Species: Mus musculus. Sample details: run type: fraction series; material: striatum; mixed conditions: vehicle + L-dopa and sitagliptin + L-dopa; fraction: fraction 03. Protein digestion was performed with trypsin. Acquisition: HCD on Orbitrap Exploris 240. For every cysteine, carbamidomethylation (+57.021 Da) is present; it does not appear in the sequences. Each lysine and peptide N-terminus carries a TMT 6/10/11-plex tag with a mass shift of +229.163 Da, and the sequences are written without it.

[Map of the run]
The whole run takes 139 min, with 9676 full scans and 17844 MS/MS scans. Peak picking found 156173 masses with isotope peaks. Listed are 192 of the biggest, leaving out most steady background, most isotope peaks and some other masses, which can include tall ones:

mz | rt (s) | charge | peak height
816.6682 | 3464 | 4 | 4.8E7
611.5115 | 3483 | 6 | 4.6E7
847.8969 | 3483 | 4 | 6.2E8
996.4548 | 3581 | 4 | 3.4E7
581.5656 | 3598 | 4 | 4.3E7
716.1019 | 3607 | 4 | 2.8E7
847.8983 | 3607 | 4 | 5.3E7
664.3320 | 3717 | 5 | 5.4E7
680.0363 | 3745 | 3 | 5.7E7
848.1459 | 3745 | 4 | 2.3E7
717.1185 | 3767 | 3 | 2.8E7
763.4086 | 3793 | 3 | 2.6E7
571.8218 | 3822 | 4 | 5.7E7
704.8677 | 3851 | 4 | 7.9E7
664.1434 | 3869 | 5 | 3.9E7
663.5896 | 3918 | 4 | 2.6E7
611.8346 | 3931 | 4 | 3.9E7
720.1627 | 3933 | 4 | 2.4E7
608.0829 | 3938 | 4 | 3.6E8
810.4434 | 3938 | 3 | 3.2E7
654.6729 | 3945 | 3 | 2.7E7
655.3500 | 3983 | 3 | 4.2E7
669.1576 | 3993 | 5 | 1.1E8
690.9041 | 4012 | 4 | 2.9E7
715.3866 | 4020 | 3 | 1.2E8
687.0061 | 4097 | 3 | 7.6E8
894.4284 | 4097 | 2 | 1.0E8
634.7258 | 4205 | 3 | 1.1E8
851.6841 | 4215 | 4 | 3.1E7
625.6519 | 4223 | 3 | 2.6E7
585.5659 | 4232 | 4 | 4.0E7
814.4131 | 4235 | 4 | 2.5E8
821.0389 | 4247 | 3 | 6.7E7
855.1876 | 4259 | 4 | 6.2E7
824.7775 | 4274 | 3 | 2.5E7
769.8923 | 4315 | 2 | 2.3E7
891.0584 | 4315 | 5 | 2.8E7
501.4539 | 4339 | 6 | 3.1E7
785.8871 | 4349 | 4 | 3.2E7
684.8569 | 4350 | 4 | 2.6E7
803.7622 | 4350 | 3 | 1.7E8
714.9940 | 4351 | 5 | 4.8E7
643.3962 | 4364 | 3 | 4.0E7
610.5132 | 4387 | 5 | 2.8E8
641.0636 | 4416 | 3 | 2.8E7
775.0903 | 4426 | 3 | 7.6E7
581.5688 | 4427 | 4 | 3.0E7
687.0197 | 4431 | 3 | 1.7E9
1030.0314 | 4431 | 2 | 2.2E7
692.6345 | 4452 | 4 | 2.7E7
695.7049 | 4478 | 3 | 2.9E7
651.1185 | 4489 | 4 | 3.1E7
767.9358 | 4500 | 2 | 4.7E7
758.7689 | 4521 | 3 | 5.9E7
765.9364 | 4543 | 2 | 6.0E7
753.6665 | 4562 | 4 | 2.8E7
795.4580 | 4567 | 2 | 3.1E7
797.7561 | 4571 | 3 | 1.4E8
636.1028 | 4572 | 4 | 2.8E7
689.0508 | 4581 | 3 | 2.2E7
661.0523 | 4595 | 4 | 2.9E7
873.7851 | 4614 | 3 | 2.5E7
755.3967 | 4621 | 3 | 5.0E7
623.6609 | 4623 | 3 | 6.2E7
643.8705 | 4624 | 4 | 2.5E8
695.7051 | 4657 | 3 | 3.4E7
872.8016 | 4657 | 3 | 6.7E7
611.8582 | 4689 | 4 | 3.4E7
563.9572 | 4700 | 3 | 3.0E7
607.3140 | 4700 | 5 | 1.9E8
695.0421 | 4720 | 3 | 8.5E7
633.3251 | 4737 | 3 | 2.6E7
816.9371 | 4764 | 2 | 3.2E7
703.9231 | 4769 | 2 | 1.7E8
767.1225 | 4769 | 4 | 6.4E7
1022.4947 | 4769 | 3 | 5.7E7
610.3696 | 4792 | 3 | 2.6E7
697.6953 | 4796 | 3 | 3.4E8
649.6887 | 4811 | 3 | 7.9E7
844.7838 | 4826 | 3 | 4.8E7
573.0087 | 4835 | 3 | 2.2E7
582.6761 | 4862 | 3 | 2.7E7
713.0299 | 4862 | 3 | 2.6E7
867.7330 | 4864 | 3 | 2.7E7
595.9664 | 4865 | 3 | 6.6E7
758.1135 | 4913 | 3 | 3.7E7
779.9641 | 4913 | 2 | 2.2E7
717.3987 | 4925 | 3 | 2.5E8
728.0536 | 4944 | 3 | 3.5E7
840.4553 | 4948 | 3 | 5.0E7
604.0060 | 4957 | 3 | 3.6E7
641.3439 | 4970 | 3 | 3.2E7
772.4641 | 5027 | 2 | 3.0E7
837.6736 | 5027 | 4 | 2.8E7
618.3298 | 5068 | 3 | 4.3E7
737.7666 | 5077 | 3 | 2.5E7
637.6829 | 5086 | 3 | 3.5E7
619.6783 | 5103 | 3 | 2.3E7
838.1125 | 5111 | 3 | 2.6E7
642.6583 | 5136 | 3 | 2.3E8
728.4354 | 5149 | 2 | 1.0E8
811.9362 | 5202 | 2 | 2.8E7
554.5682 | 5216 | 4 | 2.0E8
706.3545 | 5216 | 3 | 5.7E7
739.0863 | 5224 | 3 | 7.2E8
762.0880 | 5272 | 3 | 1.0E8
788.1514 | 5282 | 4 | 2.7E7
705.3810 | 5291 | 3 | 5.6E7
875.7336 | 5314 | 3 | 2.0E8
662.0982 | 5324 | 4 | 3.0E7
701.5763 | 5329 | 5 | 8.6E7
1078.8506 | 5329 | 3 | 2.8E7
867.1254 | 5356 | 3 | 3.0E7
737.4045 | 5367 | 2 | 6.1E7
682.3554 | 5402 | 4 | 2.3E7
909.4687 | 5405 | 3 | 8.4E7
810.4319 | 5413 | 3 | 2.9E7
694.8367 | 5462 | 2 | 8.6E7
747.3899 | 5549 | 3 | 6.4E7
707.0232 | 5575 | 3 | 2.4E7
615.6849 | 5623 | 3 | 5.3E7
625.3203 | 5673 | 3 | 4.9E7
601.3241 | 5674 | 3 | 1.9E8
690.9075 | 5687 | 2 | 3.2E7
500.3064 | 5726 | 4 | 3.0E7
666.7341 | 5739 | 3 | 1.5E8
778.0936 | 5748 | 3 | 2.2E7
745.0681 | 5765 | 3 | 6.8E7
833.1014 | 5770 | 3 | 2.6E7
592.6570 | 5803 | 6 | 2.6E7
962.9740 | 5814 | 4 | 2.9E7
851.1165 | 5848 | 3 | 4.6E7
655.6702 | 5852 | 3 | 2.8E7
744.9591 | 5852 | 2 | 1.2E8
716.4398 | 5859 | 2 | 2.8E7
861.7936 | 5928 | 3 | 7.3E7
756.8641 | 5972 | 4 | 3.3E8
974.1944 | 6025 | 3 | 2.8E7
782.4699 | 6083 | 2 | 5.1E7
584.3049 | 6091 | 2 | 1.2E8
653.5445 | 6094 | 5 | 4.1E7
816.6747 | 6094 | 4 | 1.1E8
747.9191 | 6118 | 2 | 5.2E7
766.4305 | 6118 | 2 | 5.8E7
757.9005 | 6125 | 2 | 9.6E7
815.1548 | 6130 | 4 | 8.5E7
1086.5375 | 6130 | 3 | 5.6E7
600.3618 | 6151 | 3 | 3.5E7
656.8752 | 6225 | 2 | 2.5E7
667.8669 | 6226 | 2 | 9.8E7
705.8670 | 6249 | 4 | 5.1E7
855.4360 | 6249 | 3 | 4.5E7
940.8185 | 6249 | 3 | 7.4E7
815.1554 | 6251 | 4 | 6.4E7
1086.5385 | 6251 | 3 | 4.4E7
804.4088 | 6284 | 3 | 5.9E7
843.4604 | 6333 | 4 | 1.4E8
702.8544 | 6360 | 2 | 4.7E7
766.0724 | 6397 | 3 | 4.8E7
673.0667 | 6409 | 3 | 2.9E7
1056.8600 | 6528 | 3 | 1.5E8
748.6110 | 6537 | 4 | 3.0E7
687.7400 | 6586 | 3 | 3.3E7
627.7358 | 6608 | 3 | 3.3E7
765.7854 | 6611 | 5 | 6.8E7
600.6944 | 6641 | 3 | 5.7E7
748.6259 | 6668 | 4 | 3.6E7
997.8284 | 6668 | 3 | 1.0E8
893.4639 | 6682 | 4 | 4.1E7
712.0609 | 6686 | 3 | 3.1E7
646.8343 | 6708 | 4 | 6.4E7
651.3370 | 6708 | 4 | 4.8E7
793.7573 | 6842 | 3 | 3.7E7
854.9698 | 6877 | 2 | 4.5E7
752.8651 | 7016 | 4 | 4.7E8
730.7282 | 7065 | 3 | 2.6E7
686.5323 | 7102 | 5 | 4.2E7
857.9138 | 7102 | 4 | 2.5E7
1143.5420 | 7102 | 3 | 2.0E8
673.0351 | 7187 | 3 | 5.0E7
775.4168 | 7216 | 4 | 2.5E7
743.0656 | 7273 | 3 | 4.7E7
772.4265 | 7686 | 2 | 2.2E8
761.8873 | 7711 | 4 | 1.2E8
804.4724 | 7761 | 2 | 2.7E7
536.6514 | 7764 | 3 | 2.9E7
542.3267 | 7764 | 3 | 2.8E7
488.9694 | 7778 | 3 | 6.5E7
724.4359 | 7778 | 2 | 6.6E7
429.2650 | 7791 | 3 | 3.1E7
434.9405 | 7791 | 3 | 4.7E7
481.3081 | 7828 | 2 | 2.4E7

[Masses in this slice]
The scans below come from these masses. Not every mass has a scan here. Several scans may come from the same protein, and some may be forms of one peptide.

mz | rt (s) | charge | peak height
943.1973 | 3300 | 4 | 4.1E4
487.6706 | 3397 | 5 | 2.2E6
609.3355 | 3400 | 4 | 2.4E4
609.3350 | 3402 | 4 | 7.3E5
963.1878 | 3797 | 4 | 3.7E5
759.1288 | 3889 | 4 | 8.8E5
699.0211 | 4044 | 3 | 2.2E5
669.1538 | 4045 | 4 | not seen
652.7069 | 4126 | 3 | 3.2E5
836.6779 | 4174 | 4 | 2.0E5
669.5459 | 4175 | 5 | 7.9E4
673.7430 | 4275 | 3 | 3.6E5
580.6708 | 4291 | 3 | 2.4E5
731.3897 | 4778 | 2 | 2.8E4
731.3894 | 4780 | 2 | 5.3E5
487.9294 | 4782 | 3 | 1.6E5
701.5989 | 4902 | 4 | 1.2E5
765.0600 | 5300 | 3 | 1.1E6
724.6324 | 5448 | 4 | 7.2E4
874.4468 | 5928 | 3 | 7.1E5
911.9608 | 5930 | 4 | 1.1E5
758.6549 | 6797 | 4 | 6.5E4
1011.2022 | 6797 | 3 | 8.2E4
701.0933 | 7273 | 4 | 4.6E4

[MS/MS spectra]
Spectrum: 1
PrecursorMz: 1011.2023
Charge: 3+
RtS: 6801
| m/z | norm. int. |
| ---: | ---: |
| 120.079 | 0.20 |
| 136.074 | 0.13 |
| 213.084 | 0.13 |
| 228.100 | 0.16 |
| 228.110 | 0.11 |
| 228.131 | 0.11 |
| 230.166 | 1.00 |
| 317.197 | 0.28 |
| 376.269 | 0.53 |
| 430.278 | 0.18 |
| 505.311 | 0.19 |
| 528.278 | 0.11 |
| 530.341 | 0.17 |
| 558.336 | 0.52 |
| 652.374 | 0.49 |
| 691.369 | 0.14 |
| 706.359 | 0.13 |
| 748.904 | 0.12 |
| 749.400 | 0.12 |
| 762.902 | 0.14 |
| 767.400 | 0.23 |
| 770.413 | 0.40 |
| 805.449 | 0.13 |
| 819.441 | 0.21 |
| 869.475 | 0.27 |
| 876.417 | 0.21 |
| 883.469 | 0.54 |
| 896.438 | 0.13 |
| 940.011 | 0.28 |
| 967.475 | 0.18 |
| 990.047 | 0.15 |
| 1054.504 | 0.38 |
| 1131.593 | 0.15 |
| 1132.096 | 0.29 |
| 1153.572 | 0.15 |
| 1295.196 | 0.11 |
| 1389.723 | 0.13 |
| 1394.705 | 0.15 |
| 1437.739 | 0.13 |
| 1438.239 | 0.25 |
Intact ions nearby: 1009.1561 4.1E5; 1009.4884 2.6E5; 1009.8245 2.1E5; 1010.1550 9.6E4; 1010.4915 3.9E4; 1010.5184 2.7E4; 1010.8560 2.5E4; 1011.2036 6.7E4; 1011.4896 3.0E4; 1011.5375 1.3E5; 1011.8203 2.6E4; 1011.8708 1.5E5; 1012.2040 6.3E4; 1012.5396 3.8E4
Likeliest peptide: SLQPDERLENLLQLVSAEDFEK, probability 0.99
Annotated peaks: {"y1 +K": 376.27, "y2 +E": 505.31, "y3 +F": 652.37, "y4 +D": 767.40, "y5 +E": 896.44, "y6 +A": 967.48, "y7 +S": 1054.50, "y8 +V": 1153.57, "y10 +QL": 1394.71, "y17++": 1131.59, "b1 +S": 317.20, "b2 +L": 430.28, "b3 +Q": 558.34, "b5 +PD": 770.41, "b7++ +ER": 528.28, "b10++ +LEN": 706.36, "b11++ +L": 762.90, "b12++ +L": 819.44, "b13++ +Q": 883.47, "b14++ +L": 940.01, "a3": 530.34, "internal PD": 213.08, "internal NL": 228.13, "F immonium": 120.08, "cleaved tag": 230.17, "y17++ isotope": 1132.10}

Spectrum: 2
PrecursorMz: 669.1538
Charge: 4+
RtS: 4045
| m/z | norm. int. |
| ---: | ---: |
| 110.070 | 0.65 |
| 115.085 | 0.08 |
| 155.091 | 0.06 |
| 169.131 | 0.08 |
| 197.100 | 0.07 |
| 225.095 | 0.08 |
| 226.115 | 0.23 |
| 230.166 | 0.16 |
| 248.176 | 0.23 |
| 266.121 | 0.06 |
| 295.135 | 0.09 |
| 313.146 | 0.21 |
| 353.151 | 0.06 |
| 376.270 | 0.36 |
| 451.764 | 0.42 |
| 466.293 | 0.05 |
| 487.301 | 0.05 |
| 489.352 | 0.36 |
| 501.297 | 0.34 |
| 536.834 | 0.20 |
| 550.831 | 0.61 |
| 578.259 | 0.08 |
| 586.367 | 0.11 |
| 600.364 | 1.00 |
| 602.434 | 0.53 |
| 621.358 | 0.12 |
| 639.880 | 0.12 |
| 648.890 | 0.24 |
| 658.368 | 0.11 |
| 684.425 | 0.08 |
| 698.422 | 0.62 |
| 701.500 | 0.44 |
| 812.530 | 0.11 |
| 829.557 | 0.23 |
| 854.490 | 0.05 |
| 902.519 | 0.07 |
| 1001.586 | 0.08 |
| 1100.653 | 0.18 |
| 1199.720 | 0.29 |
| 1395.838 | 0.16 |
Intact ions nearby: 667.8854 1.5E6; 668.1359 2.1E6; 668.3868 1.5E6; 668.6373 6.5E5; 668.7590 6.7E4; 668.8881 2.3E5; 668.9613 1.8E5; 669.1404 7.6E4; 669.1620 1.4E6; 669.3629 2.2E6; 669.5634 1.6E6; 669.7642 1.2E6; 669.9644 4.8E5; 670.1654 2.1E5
Likeliest peptide: KIHFTNPVGDKLIM(ox)K, probability 0.50
Annotated peaks: {"y1 +K": 376.27, "b6": 1199.72, "b6++": 600.36, "b7++ +P": 648.89, "b8 +V": 1395.84, "b8++": 698.42, "b7-H2O++": 639.88, "internal TNP-H2O": 295.14, "internal TNP": 313.15, "internal DKL": 586.37, "H immonium": 110.07, "cleaved tag": 230.17}

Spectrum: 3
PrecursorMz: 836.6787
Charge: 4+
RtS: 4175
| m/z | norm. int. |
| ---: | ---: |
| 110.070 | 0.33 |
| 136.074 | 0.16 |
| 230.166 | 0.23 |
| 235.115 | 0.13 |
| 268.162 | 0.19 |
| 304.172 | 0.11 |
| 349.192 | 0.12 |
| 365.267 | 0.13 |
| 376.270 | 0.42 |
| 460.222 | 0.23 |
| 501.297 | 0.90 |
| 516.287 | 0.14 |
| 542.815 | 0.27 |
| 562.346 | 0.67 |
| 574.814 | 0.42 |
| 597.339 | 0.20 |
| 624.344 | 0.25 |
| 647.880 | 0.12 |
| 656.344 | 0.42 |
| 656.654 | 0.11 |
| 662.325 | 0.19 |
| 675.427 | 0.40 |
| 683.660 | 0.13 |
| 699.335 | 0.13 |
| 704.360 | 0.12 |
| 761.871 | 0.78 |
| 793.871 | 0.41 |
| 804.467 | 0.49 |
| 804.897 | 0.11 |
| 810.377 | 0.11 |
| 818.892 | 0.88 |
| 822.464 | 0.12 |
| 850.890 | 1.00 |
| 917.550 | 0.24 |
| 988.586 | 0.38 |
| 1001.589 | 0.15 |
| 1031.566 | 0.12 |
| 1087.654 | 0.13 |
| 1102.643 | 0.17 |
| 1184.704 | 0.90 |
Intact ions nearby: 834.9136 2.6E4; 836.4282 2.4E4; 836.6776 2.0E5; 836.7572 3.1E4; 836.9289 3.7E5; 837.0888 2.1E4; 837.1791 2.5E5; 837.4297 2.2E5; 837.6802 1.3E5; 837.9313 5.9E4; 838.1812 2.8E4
Likeliest peptide: KAVEDM(ox)YCDNPPHQPVAIELWK, probability 0.99
Annotated peaks: {"y1 +K": 376.27, "y2 +W": 562.35, "y3 +L": 675.43, "y4 +E": 804.47, "y5 +I": 917.55, "y6 +A": 988.59, "y7 +V": 1087.65, "y8 +P": 1184.70, "y12++": 822.46, "b5": 1001.59, "b5++": 501.30, "b6++ +M(ox)": 574.81, "b7++ +Y": 656.34, "b9++ +CD": 793.87, "b10++ +N": 850.89, "y9-H2O++": 647.88, "internal PH": 235.12, "internal PVA": 268.16, "internal PPHQ": 460.22, "H immonium": 110.07, "Y immonium": 136.07, "cleaved tag": 230.17}

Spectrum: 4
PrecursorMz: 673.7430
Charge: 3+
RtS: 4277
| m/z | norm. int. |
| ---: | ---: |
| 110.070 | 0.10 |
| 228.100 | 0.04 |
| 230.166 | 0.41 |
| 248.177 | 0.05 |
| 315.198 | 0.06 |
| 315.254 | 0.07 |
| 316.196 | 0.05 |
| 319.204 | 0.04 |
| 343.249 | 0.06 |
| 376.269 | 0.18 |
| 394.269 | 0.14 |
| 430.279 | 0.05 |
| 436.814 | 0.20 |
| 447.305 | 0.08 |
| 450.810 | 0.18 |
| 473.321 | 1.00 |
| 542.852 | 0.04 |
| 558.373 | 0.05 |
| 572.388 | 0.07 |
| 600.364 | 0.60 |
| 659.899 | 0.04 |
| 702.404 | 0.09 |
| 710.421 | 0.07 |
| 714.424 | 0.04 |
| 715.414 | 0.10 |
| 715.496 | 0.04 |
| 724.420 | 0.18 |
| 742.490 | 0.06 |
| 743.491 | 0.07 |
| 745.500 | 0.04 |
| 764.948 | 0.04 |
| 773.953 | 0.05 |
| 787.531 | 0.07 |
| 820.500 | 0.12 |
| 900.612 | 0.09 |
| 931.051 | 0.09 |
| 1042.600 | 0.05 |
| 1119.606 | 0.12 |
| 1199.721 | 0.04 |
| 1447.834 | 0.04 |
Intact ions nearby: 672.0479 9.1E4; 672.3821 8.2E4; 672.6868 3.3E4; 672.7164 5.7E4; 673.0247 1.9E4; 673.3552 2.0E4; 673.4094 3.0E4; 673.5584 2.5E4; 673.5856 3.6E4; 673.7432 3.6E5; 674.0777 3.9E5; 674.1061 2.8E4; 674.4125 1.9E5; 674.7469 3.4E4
Likeliest peptide: ISKLPSDFTVPK, probability 0.99
Annotated peaks: {"y1 +K": 376.27, "y2 +P": 473.32, "y3 +V": 572.39, "y5 +FT": 820.50, "y8 +PSD": 1119.61, "b1 +I": 343.25, "b2 +S": 430.28, "b3 +K": 787.53, "b3++": 394.27, "b4 +L": 900.61, "b4++": 450.81, "b6++ +PS": 542.85, "b7 +D": 1199.72, "b7++": 600.36, "b9 +FT": 1447.83, "b9++": 724.42, "b10++ +V": 773.95, "b9-H2O++": 715.41, "b10-H2O++": 764.95, "a1": 315.25, "internal SKL": 558.37, "cleaved tag": 230.17}

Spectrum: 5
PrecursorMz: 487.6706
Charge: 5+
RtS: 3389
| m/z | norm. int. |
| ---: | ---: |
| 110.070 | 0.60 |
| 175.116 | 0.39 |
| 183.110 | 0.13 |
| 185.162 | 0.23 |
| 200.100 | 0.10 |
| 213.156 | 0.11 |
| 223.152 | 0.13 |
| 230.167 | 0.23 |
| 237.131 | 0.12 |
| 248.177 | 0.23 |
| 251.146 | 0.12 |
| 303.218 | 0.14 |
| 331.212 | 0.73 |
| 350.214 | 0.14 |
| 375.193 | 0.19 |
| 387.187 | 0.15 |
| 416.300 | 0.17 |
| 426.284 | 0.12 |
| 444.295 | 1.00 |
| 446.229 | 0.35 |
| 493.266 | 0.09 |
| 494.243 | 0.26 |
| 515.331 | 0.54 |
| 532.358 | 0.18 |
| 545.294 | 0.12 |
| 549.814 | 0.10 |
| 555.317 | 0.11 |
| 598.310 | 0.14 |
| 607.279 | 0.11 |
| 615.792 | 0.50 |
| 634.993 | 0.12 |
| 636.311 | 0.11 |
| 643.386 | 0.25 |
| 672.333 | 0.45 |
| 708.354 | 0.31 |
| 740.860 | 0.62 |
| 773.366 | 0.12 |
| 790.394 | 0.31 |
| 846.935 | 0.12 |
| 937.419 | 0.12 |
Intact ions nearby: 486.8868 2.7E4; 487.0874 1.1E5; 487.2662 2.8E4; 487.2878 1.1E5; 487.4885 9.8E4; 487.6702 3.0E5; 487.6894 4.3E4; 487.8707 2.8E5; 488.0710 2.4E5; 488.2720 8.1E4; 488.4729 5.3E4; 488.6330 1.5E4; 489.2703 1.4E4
Likeliest peptide: TIAQVLVHLHRNDYVAAER, probability 0.99
Annotated peaks: {"y1 +R": 175.12, "y3 +AE": 375.19, "y4 +A": 446.23, "y5 +V": 545.29, "y6 +Y": 708.35, "y8 +ND": 937.42, "y10++ +HR": 615.79, "y11++ +L": 672.33, "y12++ +H": 740.86, "y12+++": 494.24, "y13++ +V": 790.39, "y14++ +L": 846.94, "b1 +T": 331.21, "b2 +I": 444.30, "b3 +A": 515.33, "b4 +Q": 643.39, "y10-NH3++": 607.28, "b2-H2O": 426.28, "a1": 303.22, "a2": 416.30, "internal VL-CO": 185.16, "internal AQ": 200.10, "internal VL": 213.16, "internal HL-CO": 223.15, "internal VH": 237.13, "internal HL": 251.15, "internal LVH": 350.21, "H immonium": 110.07, "cleaved tag": 230.17}

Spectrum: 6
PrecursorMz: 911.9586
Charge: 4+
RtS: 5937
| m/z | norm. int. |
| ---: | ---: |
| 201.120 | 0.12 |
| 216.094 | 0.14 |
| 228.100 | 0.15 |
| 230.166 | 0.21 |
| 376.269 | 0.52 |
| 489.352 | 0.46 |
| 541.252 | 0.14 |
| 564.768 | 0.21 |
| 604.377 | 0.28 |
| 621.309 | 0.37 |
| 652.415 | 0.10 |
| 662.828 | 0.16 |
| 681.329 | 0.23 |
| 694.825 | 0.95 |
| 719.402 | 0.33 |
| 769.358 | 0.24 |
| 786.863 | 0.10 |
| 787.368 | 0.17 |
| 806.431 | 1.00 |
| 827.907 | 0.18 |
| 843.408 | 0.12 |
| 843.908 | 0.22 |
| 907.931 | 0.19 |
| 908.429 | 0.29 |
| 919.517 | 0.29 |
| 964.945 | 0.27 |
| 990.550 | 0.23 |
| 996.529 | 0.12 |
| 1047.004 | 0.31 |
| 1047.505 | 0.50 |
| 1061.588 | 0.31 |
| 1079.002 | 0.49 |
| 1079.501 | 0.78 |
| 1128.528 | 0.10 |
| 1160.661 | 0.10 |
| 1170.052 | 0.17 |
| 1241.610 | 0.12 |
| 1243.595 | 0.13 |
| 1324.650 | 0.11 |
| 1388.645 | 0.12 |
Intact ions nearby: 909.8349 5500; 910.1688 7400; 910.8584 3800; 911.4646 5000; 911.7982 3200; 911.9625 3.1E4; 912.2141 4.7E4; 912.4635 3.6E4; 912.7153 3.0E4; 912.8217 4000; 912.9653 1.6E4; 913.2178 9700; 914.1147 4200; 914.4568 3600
Likeliest peptide: RSYSSSSGSLM(ox)PSLENLDLSQVAAISN(deam)DLK, probability 0.99
Annotated peaks: {"y1 +K": 376.27, "y2 +L": 489.35, "y3 +D": 604.38, "y4 +N(deam)": 719.40, "y5 +S": 806.43, "y6 +I": 919.52, "y7 +A": 990.55, "y8 +A": 1061.59, "y9 +V": 1160.66, "b9": 1128.53, "b9++": 564.77, "b10 +L": 1241.61, "b10++": 621.31, "b11 +M(ox)": 1388.65, "b11++": 694.83, "b13++ +PS": 786.86, "b14++ +L": 843.41, "b15++ +E": 907.93, "b16++ +N": 964.95, "b18++ +LD": 1079.00, "b11-CH4SO": 1324.65, "b20-H2O++": 1170.05, "internal SL": 201.12, "internal SQ": 216.09, "internal PSLEN": 541.25, "cleaved tag": 230.17, "b13++ isotope": 787.37, "b14++ isotope": 843.91, "b15++ isotope": 908.43, "b18++ isotope": 1079.50}

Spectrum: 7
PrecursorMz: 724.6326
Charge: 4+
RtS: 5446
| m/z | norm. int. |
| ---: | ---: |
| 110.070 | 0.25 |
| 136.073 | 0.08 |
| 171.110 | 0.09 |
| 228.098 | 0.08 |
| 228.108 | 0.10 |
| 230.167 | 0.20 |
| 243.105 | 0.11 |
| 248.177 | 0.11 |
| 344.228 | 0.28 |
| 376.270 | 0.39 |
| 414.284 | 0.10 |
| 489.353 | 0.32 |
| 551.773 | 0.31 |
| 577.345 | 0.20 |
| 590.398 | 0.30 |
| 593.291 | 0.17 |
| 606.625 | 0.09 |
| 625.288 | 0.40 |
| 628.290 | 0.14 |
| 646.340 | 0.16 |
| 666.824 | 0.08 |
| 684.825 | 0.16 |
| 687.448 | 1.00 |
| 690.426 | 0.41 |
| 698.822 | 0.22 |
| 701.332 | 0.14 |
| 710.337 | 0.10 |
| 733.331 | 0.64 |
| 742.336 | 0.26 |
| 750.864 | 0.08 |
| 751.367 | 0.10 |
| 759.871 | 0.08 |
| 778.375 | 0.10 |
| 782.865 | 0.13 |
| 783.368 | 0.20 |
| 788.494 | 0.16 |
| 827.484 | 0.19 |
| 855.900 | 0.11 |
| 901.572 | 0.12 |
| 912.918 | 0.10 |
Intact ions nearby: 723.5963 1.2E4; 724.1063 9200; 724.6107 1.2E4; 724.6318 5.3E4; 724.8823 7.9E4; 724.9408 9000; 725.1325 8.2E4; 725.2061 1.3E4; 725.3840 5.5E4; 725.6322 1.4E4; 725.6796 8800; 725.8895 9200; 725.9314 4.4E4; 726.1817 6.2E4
Likeliest peptide: AIYIHCDM(ox)FSVQNGLLTPTLK, probability 0.99
Annotated peaks: {"y1 +K": 376.27, "y2 +L": 489.35, "y3 +T": 590.40, "y4 +P": 687.45, "y4++": 344.23, "y5 +T": 788.49, "y6 +L": 901.57, "b2 +AI": 414.28, "b3 +Y": 577.35, "b4 +I": 690.43, "b5 +H": 827.48, "b7++ +CD": 551.77, "b8++ +M(ox)": 625.29, "b9++ +F": 698.82, "b10++ +S": 742.34, "b12++ +VQ": 855.90, "b13++ +N": 912.92, "b10-H2O++": 733.33, "b11-H2O++": 782.87, "internal GL": 171.11, "internal QN": 243.11, "H immonium": 110.07, "Y immonium": 136.07, "cleaved tag": 230.17, "b11-H2O++ isotope": 783.37}

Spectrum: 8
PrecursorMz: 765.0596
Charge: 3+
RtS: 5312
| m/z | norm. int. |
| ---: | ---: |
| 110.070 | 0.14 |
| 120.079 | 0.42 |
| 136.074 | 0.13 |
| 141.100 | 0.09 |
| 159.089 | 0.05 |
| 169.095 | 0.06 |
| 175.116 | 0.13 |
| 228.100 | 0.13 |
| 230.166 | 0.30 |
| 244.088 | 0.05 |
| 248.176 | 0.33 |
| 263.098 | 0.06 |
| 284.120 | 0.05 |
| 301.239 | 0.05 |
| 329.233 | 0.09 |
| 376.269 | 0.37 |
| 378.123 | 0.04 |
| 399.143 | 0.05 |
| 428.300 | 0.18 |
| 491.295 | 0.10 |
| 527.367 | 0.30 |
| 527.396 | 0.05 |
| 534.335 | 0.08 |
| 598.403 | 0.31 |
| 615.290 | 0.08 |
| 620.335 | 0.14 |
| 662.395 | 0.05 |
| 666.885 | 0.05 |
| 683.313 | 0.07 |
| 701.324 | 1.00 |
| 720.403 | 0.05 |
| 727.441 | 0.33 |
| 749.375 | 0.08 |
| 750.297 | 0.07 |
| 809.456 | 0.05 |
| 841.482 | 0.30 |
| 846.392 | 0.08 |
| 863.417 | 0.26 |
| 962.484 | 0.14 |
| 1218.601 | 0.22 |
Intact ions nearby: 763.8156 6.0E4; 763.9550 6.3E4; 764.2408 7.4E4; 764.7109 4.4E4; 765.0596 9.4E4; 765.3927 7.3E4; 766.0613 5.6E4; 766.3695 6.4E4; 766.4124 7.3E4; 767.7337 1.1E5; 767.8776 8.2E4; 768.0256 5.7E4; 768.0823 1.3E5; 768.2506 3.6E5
Likeliest peptide: VVVAENFDDIVNEEDK, probability 0.99
Annotated peaks: {"y1 +K": 376.27, "y2 +D": 491.30, "y3 +E": 620.34, "y4 +E": 749.38, "y5 +N": 863.42, "y6 +V": 962.48, "b1 +V": 329.23, "b2 +V": 428.30, "b3 +V": 527.37, "b4 +A": 598.40, "b5 +E": 727.44, "b6 +N": 841.48, "b9 +FDD": 1218.60, "y5-NH3": 846.39, "a1": 301.24, "internal EN": 244.09, "internal FD": 263.10, "internal FDD": 378.12, "F immonium": 120.08, "cleaved tag": 230.17}

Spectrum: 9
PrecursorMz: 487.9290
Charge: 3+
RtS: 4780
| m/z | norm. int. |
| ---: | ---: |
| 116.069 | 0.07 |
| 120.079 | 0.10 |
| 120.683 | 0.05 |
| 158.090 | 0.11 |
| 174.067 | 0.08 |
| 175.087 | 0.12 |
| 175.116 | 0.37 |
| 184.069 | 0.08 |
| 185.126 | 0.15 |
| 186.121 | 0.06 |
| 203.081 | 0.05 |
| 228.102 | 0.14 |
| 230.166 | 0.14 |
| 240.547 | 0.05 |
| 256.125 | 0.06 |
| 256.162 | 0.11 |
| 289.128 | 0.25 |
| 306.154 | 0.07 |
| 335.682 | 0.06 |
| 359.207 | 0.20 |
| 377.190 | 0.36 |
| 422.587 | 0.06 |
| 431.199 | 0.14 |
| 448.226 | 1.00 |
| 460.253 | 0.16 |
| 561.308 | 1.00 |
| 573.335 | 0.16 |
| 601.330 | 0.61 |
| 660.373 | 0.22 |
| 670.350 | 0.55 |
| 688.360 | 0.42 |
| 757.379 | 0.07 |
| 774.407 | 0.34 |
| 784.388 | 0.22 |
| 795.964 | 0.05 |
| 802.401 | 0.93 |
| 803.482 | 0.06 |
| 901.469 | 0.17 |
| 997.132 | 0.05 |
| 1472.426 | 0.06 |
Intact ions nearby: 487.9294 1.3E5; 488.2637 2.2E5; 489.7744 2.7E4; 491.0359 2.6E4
Likeliest peptide: EELSNVLAAMR, probability 0.99
Annotated peaks: {"y1 +R": 175.12, "y2 +M": 306.15, "y3 +A": 377.19, "y4 +A": 448.23, "y5 +L": 561.31, "y6 +V": 660.37, "b1 +E": 359.21, "b3 +EL": 601.33, "b4 +S": 688.36, "b5 +N": 802.40, "b6 +V": 901.47, "y1-NH3": 158.09, "y2-NH3": 289.13, "y4-NH3": 431.20, "b4-H2O": 670.35, "b5-H2O": 784.39, "a2": 460.25, "a3": 573.34, "a5": 774.41, "internal AM-CO": 175.09, "internal LA": 185.13, "internal AM": 203.08, "internal LAA": 256.16, "cleaved tag": 230.17}

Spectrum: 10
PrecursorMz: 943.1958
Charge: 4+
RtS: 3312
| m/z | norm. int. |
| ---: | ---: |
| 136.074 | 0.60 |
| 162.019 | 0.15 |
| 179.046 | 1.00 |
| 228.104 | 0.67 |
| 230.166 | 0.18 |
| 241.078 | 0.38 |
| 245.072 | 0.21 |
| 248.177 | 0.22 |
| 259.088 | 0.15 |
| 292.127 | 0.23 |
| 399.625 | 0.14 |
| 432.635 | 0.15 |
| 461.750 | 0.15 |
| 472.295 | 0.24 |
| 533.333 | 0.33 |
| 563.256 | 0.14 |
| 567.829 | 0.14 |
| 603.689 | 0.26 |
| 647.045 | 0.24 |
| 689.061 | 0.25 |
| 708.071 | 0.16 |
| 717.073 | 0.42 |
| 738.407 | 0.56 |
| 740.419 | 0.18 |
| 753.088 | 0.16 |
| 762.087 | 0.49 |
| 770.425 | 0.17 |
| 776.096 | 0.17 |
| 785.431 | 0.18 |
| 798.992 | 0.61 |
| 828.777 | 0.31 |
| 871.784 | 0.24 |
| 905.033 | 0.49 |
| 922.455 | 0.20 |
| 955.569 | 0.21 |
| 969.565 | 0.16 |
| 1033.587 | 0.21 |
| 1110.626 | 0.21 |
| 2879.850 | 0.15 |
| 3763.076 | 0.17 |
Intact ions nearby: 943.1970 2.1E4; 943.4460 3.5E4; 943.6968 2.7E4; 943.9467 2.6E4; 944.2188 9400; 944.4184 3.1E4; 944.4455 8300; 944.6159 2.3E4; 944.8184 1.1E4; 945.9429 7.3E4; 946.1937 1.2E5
Likeliest peptide: KSPATPQAKPDGAAGM(ox)AAEEEEDEYSGGLC, probability 0.60
Annotated peaks: {"y1 +C": 179.05, "y2 +L": 292.13, "b5++": 472.30, "b9++": 798.99, "b11++ +PD": 905.03, "b11+++": 603.69, "b15+++": 689.06, "b18+++ +M(ox)AA": 785.43, "Y immonium": 136.07, "cleaved tag": 230.17}

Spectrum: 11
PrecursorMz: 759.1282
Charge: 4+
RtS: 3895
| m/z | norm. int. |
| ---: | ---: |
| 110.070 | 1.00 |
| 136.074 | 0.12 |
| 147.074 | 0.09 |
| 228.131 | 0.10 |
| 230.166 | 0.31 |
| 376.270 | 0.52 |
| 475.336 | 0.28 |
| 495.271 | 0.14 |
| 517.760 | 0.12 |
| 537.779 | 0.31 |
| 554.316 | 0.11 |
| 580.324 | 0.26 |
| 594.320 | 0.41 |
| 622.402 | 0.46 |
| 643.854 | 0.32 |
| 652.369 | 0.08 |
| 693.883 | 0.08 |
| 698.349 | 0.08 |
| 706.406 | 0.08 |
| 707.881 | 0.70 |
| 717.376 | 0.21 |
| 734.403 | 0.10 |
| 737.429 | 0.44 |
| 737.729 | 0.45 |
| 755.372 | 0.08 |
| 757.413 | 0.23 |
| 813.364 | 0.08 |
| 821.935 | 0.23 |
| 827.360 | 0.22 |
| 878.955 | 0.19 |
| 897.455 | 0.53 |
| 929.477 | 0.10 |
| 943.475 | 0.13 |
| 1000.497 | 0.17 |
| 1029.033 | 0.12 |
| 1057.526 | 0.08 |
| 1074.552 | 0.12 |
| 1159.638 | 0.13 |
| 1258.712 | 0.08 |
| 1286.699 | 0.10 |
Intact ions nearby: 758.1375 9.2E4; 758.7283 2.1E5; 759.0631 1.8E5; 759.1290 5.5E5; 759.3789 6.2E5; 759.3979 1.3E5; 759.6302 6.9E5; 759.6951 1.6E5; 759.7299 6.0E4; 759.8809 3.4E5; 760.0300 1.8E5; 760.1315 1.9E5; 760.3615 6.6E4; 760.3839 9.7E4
Likeliest peptide: GRQYPWGIVQVENENHCDFVK, probability 0.99
Annotated peaks: {"y1 +K": 376.27, "y2 +V": 475.34, "y3 +F": 622.40, "y4 +D": 737.43, "y5 +C": 897.46, "y6++ +H": 517.76, "b4": 734.40, "b7 +PWG": 1074.55, "b7++": 537.78, "b8++ +I": 594.32, "b9 +V": 1286.70, "b9++": 643.85, "b10++ +Q": 707.88, "b11++ +V": 757.41, "b12++ +E": 821.94, "b13++ +N": 878.96, "b14++ +E": 943.48, "b15++ +N": 1000.50, "b3-NH3": 554.32, "b4-NH3": 717.38, "b7-NH3": 1057.53, "a4": 706.41, "a9": 1258.71, "internal VQ": 228.13, "H immonium": 110.07, "Y immonium": 136.07, "cleaved tag": 230.17}

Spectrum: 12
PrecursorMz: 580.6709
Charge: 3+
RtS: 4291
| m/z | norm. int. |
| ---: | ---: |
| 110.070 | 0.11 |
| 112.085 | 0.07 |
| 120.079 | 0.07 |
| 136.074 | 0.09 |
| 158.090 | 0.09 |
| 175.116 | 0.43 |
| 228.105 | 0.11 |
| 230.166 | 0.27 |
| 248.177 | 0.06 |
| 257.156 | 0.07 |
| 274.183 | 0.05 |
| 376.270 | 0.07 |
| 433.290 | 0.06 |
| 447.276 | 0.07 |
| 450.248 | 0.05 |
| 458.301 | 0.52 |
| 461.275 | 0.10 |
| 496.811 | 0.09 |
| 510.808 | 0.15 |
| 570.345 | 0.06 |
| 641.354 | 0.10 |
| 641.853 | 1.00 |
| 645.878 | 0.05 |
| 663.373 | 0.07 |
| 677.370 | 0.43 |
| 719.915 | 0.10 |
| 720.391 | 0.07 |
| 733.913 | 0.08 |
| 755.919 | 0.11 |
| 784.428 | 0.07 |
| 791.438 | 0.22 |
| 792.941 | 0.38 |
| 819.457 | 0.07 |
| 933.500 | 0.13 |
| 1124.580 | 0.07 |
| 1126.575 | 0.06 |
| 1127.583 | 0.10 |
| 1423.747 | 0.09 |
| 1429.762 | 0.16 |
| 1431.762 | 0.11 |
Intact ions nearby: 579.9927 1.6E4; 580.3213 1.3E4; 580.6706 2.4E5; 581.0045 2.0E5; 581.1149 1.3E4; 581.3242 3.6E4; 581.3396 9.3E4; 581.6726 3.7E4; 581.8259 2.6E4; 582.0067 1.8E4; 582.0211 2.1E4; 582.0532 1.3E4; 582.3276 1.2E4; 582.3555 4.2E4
Likeliest peptide: GYKNVFN(deam)ALVR, probability 0.99
Annotated peaks: {"y1 +R": 175.12, "y2 +V": 274.18, "y4 +AL": 458.30, "y6 +FN(deam)": 720.39, "y7 +V": 819.46, "y8 +N": 933.50, "y9++ +K": 645.88, "b2 +GY": 450.25, "b4++ +KN": 461.28, "b5++ +V": 510.81, "b7++ +FN(deam)": 641.85, "b8++ +A": 677.37, "b9++ +L": 733.91, "y1-NH3": 158.09, "y2-NH3": 257.16, "R-NH3 immonium": 112.09, "F immonium": 120.08, "Y immonium": 136.07, "cleaved tag": 230.17}

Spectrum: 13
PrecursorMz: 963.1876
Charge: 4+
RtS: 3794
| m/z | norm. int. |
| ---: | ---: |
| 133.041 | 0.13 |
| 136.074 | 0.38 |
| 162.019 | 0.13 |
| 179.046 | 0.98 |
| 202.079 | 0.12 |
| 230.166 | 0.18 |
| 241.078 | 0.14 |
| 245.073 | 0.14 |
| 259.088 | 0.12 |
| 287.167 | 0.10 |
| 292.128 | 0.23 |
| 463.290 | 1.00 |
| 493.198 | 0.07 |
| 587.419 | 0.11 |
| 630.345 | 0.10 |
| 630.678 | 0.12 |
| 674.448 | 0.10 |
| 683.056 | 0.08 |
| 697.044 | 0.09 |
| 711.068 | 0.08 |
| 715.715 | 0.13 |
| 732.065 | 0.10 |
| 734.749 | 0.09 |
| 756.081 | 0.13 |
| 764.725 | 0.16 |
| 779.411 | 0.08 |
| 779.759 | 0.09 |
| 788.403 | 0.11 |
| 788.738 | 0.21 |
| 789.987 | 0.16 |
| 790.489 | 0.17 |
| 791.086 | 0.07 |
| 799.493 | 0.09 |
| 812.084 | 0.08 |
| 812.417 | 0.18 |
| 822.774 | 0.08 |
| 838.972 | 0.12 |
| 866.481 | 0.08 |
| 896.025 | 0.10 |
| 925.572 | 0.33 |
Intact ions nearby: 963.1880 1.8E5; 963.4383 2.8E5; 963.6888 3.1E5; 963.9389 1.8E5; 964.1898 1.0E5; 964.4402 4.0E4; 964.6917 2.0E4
Likeliest peptide: KSPAT(ph)PQAKPDGAAGM(ox)AAEEEEDEYSGGLC, probability 0.80 or KS(ph)PATPQAKPDGAAGM(ox)AAEEEEDEYSGGLC, probability 0.10
Annotated peaks under the best match: {"y1 +C": 179.05, "y2 +L": 292.13, "y5 +SGG": 493.20, "b1 +K": 587.42, "b2 +S": 674.45, "b9++": 838.97, "b11+++ +PD": 630.35, "b15+++": 715.72, "b16+++ +M(ox)": 764.73, "b17+++ +A": 788.40, "b18+++ +A": 812.08, "b5-H3PO4": 925.57, "b5-H3PO4++": 463.29, "b9-H3PO4++": 789.99, "b11-H3PO4++": 896.03, "internal SGG": 202.08, "internal EE-H2O": 241.08, "internal ED": 245.07, "internal EE": 259.09, "internal PQAKPD": 866.48, "C(cam) immonium": 133.04, "Y immonium": 136.07, "cleaved tag": 230.17, "b11+++ isotope": 630.68, "b17+++ isotope": 788.74, "b9-H3PO4++ isotope": 790.49, "b18+++ isotope": 812.42}

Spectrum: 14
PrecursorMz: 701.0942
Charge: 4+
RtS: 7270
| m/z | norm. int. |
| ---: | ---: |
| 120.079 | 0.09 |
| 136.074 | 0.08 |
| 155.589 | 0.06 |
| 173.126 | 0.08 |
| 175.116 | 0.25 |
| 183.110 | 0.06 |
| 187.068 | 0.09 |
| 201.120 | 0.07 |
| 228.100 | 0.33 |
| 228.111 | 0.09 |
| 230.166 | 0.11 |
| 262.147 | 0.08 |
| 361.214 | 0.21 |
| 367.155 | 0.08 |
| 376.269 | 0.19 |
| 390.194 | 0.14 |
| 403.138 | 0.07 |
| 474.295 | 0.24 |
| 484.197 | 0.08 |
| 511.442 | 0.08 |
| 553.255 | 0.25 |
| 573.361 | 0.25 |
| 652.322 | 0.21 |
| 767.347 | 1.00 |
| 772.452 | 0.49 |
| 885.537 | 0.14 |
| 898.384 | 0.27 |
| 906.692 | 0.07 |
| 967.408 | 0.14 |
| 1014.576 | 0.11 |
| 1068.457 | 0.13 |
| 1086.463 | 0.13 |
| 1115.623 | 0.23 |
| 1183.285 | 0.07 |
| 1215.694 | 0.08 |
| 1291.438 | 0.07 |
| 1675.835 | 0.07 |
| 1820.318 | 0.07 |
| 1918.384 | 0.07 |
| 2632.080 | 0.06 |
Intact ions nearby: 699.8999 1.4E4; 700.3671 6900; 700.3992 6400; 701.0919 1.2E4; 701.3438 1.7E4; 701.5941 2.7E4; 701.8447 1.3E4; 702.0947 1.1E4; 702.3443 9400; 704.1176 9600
Likeliest peptide: CYVDMSTVDADTVTELAQVIVSR, probability 0.99
Annotated peaks: {"y1 +R": 175.12, "y2 +S": 262.15, "y3 +V": 361.21, "y4 +I": 474.30, "y5 +V": 573.36, "y7 +AQ": 772.45, "y8 +L": 885.54, "y9 +E": 1014.58, "y10 +T": 1115.62, "b1 +C": 390.19, "b2 +Y": 553.26, "b3 +V": 652.32, "b4 +D": 767.35, "b5 +M": 898.38, "b7 +ST": 1086.46, "b6-H2O": 967.41, "b7-H2O": 1068.46, "internal TV-CO": 173.13, "internal TV-H2O": 183.11, "internal DA": 187.07, "internal TV": 201.12, "internal DADT": 403.14, "Y immonium": 136.07, "cleaved tag": 230.17}

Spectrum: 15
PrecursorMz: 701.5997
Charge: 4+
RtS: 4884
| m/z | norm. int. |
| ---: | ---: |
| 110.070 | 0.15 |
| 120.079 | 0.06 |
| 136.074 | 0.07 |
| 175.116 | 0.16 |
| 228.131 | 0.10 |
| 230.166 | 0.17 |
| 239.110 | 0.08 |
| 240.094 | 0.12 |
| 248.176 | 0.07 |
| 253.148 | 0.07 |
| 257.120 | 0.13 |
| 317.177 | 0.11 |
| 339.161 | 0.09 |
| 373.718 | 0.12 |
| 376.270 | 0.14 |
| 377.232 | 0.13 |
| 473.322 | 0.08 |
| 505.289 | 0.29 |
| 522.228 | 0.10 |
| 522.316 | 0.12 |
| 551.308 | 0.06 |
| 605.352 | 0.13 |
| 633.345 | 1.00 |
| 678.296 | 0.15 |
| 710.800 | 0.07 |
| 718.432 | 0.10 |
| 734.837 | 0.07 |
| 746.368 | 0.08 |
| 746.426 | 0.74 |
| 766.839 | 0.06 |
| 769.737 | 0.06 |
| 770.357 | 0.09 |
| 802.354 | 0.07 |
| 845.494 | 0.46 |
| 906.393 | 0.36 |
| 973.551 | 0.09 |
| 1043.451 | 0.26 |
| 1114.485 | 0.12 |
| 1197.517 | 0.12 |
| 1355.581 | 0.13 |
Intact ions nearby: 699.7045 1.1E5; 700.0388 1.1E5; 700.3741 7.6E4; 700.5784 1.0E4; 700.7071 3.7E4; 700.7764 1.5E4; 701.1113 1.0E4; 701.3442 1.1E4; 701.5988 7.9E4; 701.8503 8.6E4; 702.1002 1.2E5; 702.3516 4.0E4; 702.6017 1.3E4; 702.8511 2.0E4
Likeliest peptide: FQQLVQQVALGTM(ox)AHCQNLTDR, probability 0.99
Annotated peaks: {"y1 +R": 175.12, "y6": 746.37, "y7 +C": 906.39, "y8 +H": 1043.45, "y8++": 522.23, "y9 +A": 1114.49, "y13++": 766.84, "y14++ +A": 802.35, "b1 +F": 377.23, "b2 +Q": 505.29, "b3 +Q": 633.35, "b4 +L": 746.43, "b5 +V": 845.49, "b6 +Q": 973.55, "y10-CH4SO": 1197.52, "y12-CH4SO": 1355.58, "y13-CH4SO++": 734.84, "y14-CH4SO++": 770.36, "a3": 605.35, "a4": 718.43, "internal VQ": 228.13, "internal QQ": 257.12, "H immonium": 110.07, "F immonium": 120.08, "cleaved tag": 230.17}

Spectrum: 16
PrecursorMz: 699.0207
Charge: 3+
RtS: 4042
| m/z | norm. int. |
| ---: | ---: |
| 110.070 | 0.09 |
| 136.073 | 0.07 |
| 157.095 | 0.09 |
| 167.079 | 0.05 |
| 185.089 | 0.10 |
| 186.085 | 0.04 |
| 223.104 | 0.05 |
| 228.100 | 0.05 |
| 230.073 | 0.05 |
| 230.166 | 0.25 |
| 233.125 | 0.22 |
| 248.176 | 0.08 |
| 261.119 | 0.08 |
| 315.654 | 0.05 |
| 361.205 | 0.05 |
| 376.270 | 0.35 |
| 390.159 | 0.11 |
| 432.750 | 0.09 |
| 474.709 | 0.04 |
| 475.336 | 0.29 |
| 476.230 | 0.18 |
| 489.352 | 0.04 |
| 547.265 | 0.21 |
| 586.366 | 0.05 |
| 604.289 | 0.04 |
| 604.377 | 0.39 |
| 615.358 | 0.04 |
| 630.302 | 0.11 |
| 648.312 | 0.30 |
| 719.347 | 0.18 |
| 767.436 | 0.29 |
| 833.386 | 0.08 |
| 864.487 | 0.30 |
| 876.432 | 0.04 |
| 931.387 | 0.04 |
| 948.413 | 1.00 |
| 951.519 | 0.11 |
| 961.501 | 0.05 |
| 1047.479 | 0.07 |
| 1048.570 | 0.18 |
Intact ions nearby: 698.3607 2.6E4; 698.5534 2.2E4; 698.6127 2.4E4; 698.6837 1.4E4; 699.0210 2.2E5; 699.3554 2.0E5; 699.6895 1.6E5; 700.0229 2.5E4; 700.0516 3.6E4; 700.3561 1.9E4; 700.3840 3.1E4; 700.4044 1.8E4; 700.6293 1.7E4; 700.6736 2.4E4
Likeliest peptide: MDATANDVPSPYEVK, probability 0.99
Annotated peaks: {"y1 +K": 376.27, "y2 +V": 475.34, "y3 +E": 604.38, "y4 +Y": 767.44, "y5 +P": 864.49, "y5++": 432.75, "y6 +S": 951.52, "y7 +P": 1048.57, "b1 +M": 361.21, "b2 +D": 476.23, "b3 +A": 547.27, "b4 +T": 648.31, "b5 +A": 719.35, "b6 +N": 833.39, "b7 +D": 948.41, "b8 +V": 1047.48, "y3-H2O": 586.37, "b4-H2O": 630.30, "b7-NH3": 931.39, "internal PS-CO": 157.10, "internal PS-H2O": 167.08, "internal PS": 185.09, "internal AN": 186.09, "internal ND": 230.07, "internal PY-CO": 233.13, "internal PY": 261.12, "internal PYE": 390.16, "Y immonium": 136.07, "cleaved tag": 230.17}

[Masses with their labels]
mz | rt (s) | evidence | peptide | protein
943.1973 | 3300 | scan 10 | KSPATPQAKPDGAAGM(ox)AAEEEEDEYSGGLC (uncertain) | Napg, if the peptide is right
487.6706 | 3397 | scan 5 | TIAQVLVHLHRNDYVAAER | Napg
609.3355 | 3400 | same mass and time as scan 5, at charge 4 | TIAQVLVHLHRNDYVAAER | Napg
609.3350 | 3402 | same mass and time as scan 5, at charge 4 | TIAQVLVHLHRNDYVAAER | Napg
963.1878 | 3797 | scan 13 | KSPAT(ph)PQAKPDGAAGM(ox)AAEEEEDEYSGGLC (site uncertain) | Napg
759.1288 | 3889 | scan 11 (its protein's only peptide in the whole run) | GRQYPWGIVQVENENHCDFVK | Septin10 (rests on one peptide)
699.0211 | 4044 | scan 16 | MDATANDVPSPYEVK | Pdia3
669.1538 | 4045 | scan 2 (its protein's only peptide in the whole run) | KIHFTNPVGDKLIM(ox)K (only a guess) | Vmn2r39, if the peptide is right (rests on one peptide)
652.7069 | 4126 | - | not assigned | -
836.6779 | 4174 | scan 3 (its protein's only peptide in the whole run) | KAVEDM(ox)YCDNPPHQPVAIELWK | Ndufaf6 (rests on one peptide)
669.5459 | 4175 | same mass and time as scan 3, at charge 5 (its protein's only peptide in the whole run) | KAVEDM(ox)YCDNPPHQPVAIELWK | Ndufaf6 (rests on one peptide)
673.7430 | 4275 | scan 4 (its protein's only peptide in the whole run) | ISKLPSDFTVPK | Nalcn (rests on one peptide)
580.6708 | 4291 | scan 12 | GYKNVFN(deam)ALVR | Slc25a11
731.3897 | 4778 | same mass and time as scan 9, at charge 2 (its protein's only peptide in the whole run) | EELSNVLAAMR | Rpl36 (rests on one peptide)
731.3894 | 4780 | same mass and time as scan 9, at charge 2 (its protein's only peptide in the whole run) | EELSNVLAAMR | Rpl36 (rests on one peptide)
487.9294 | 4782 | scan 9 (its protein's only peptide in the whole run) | EELSNVLAAMR | Rpl36 (rests on one peptide)
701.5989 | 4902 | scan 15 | FQQLVQQVALGTM(ox)AHCQNLTDR | Tsfm
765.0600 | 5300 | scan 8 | VVVAENFDDIVNEEDK | Pdia3
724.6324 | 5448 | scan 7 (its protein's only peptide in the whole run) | AIYIHCDM(ox)FSVQNGLLTPTLK | Acsl6 (rests on one peptide)
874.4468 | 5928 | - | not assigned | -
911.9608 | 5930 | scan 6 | RSYSSSSGSLM(ox)PSLENLDLSQVAAISN(deam)DLK | Nefl
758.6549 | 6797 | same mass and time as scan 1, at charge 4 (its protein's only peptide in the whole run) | SLQPDERLENLLQLVSAEDFEK | Dock8 (rests on one peptide)
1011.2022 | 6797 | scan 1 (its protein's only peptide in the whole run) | SLQPDERLENLLQLVSAEDFEK | Dock8 (rests on one peptide)
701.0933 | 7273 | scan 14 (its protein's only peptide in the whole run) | CYVDMSTVDADTVTELAQVIVSR | Glyr1 (rests on one peptide)

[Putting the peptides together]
- Scans 5 and 13: 2 peptides of Gamma-soluble NSF attachment protein (Napg, Q9CWZ7). These scans cover residues 197-215 and 283-312 of its 312 residues. Scan 10 may belong here too.
- Scans 8 and 16: 2 peptides of Protein disulfide-isomerase A3 (Pdia3, P27773). These scans cover residues 380-395 and 434-448 of its 505 residues.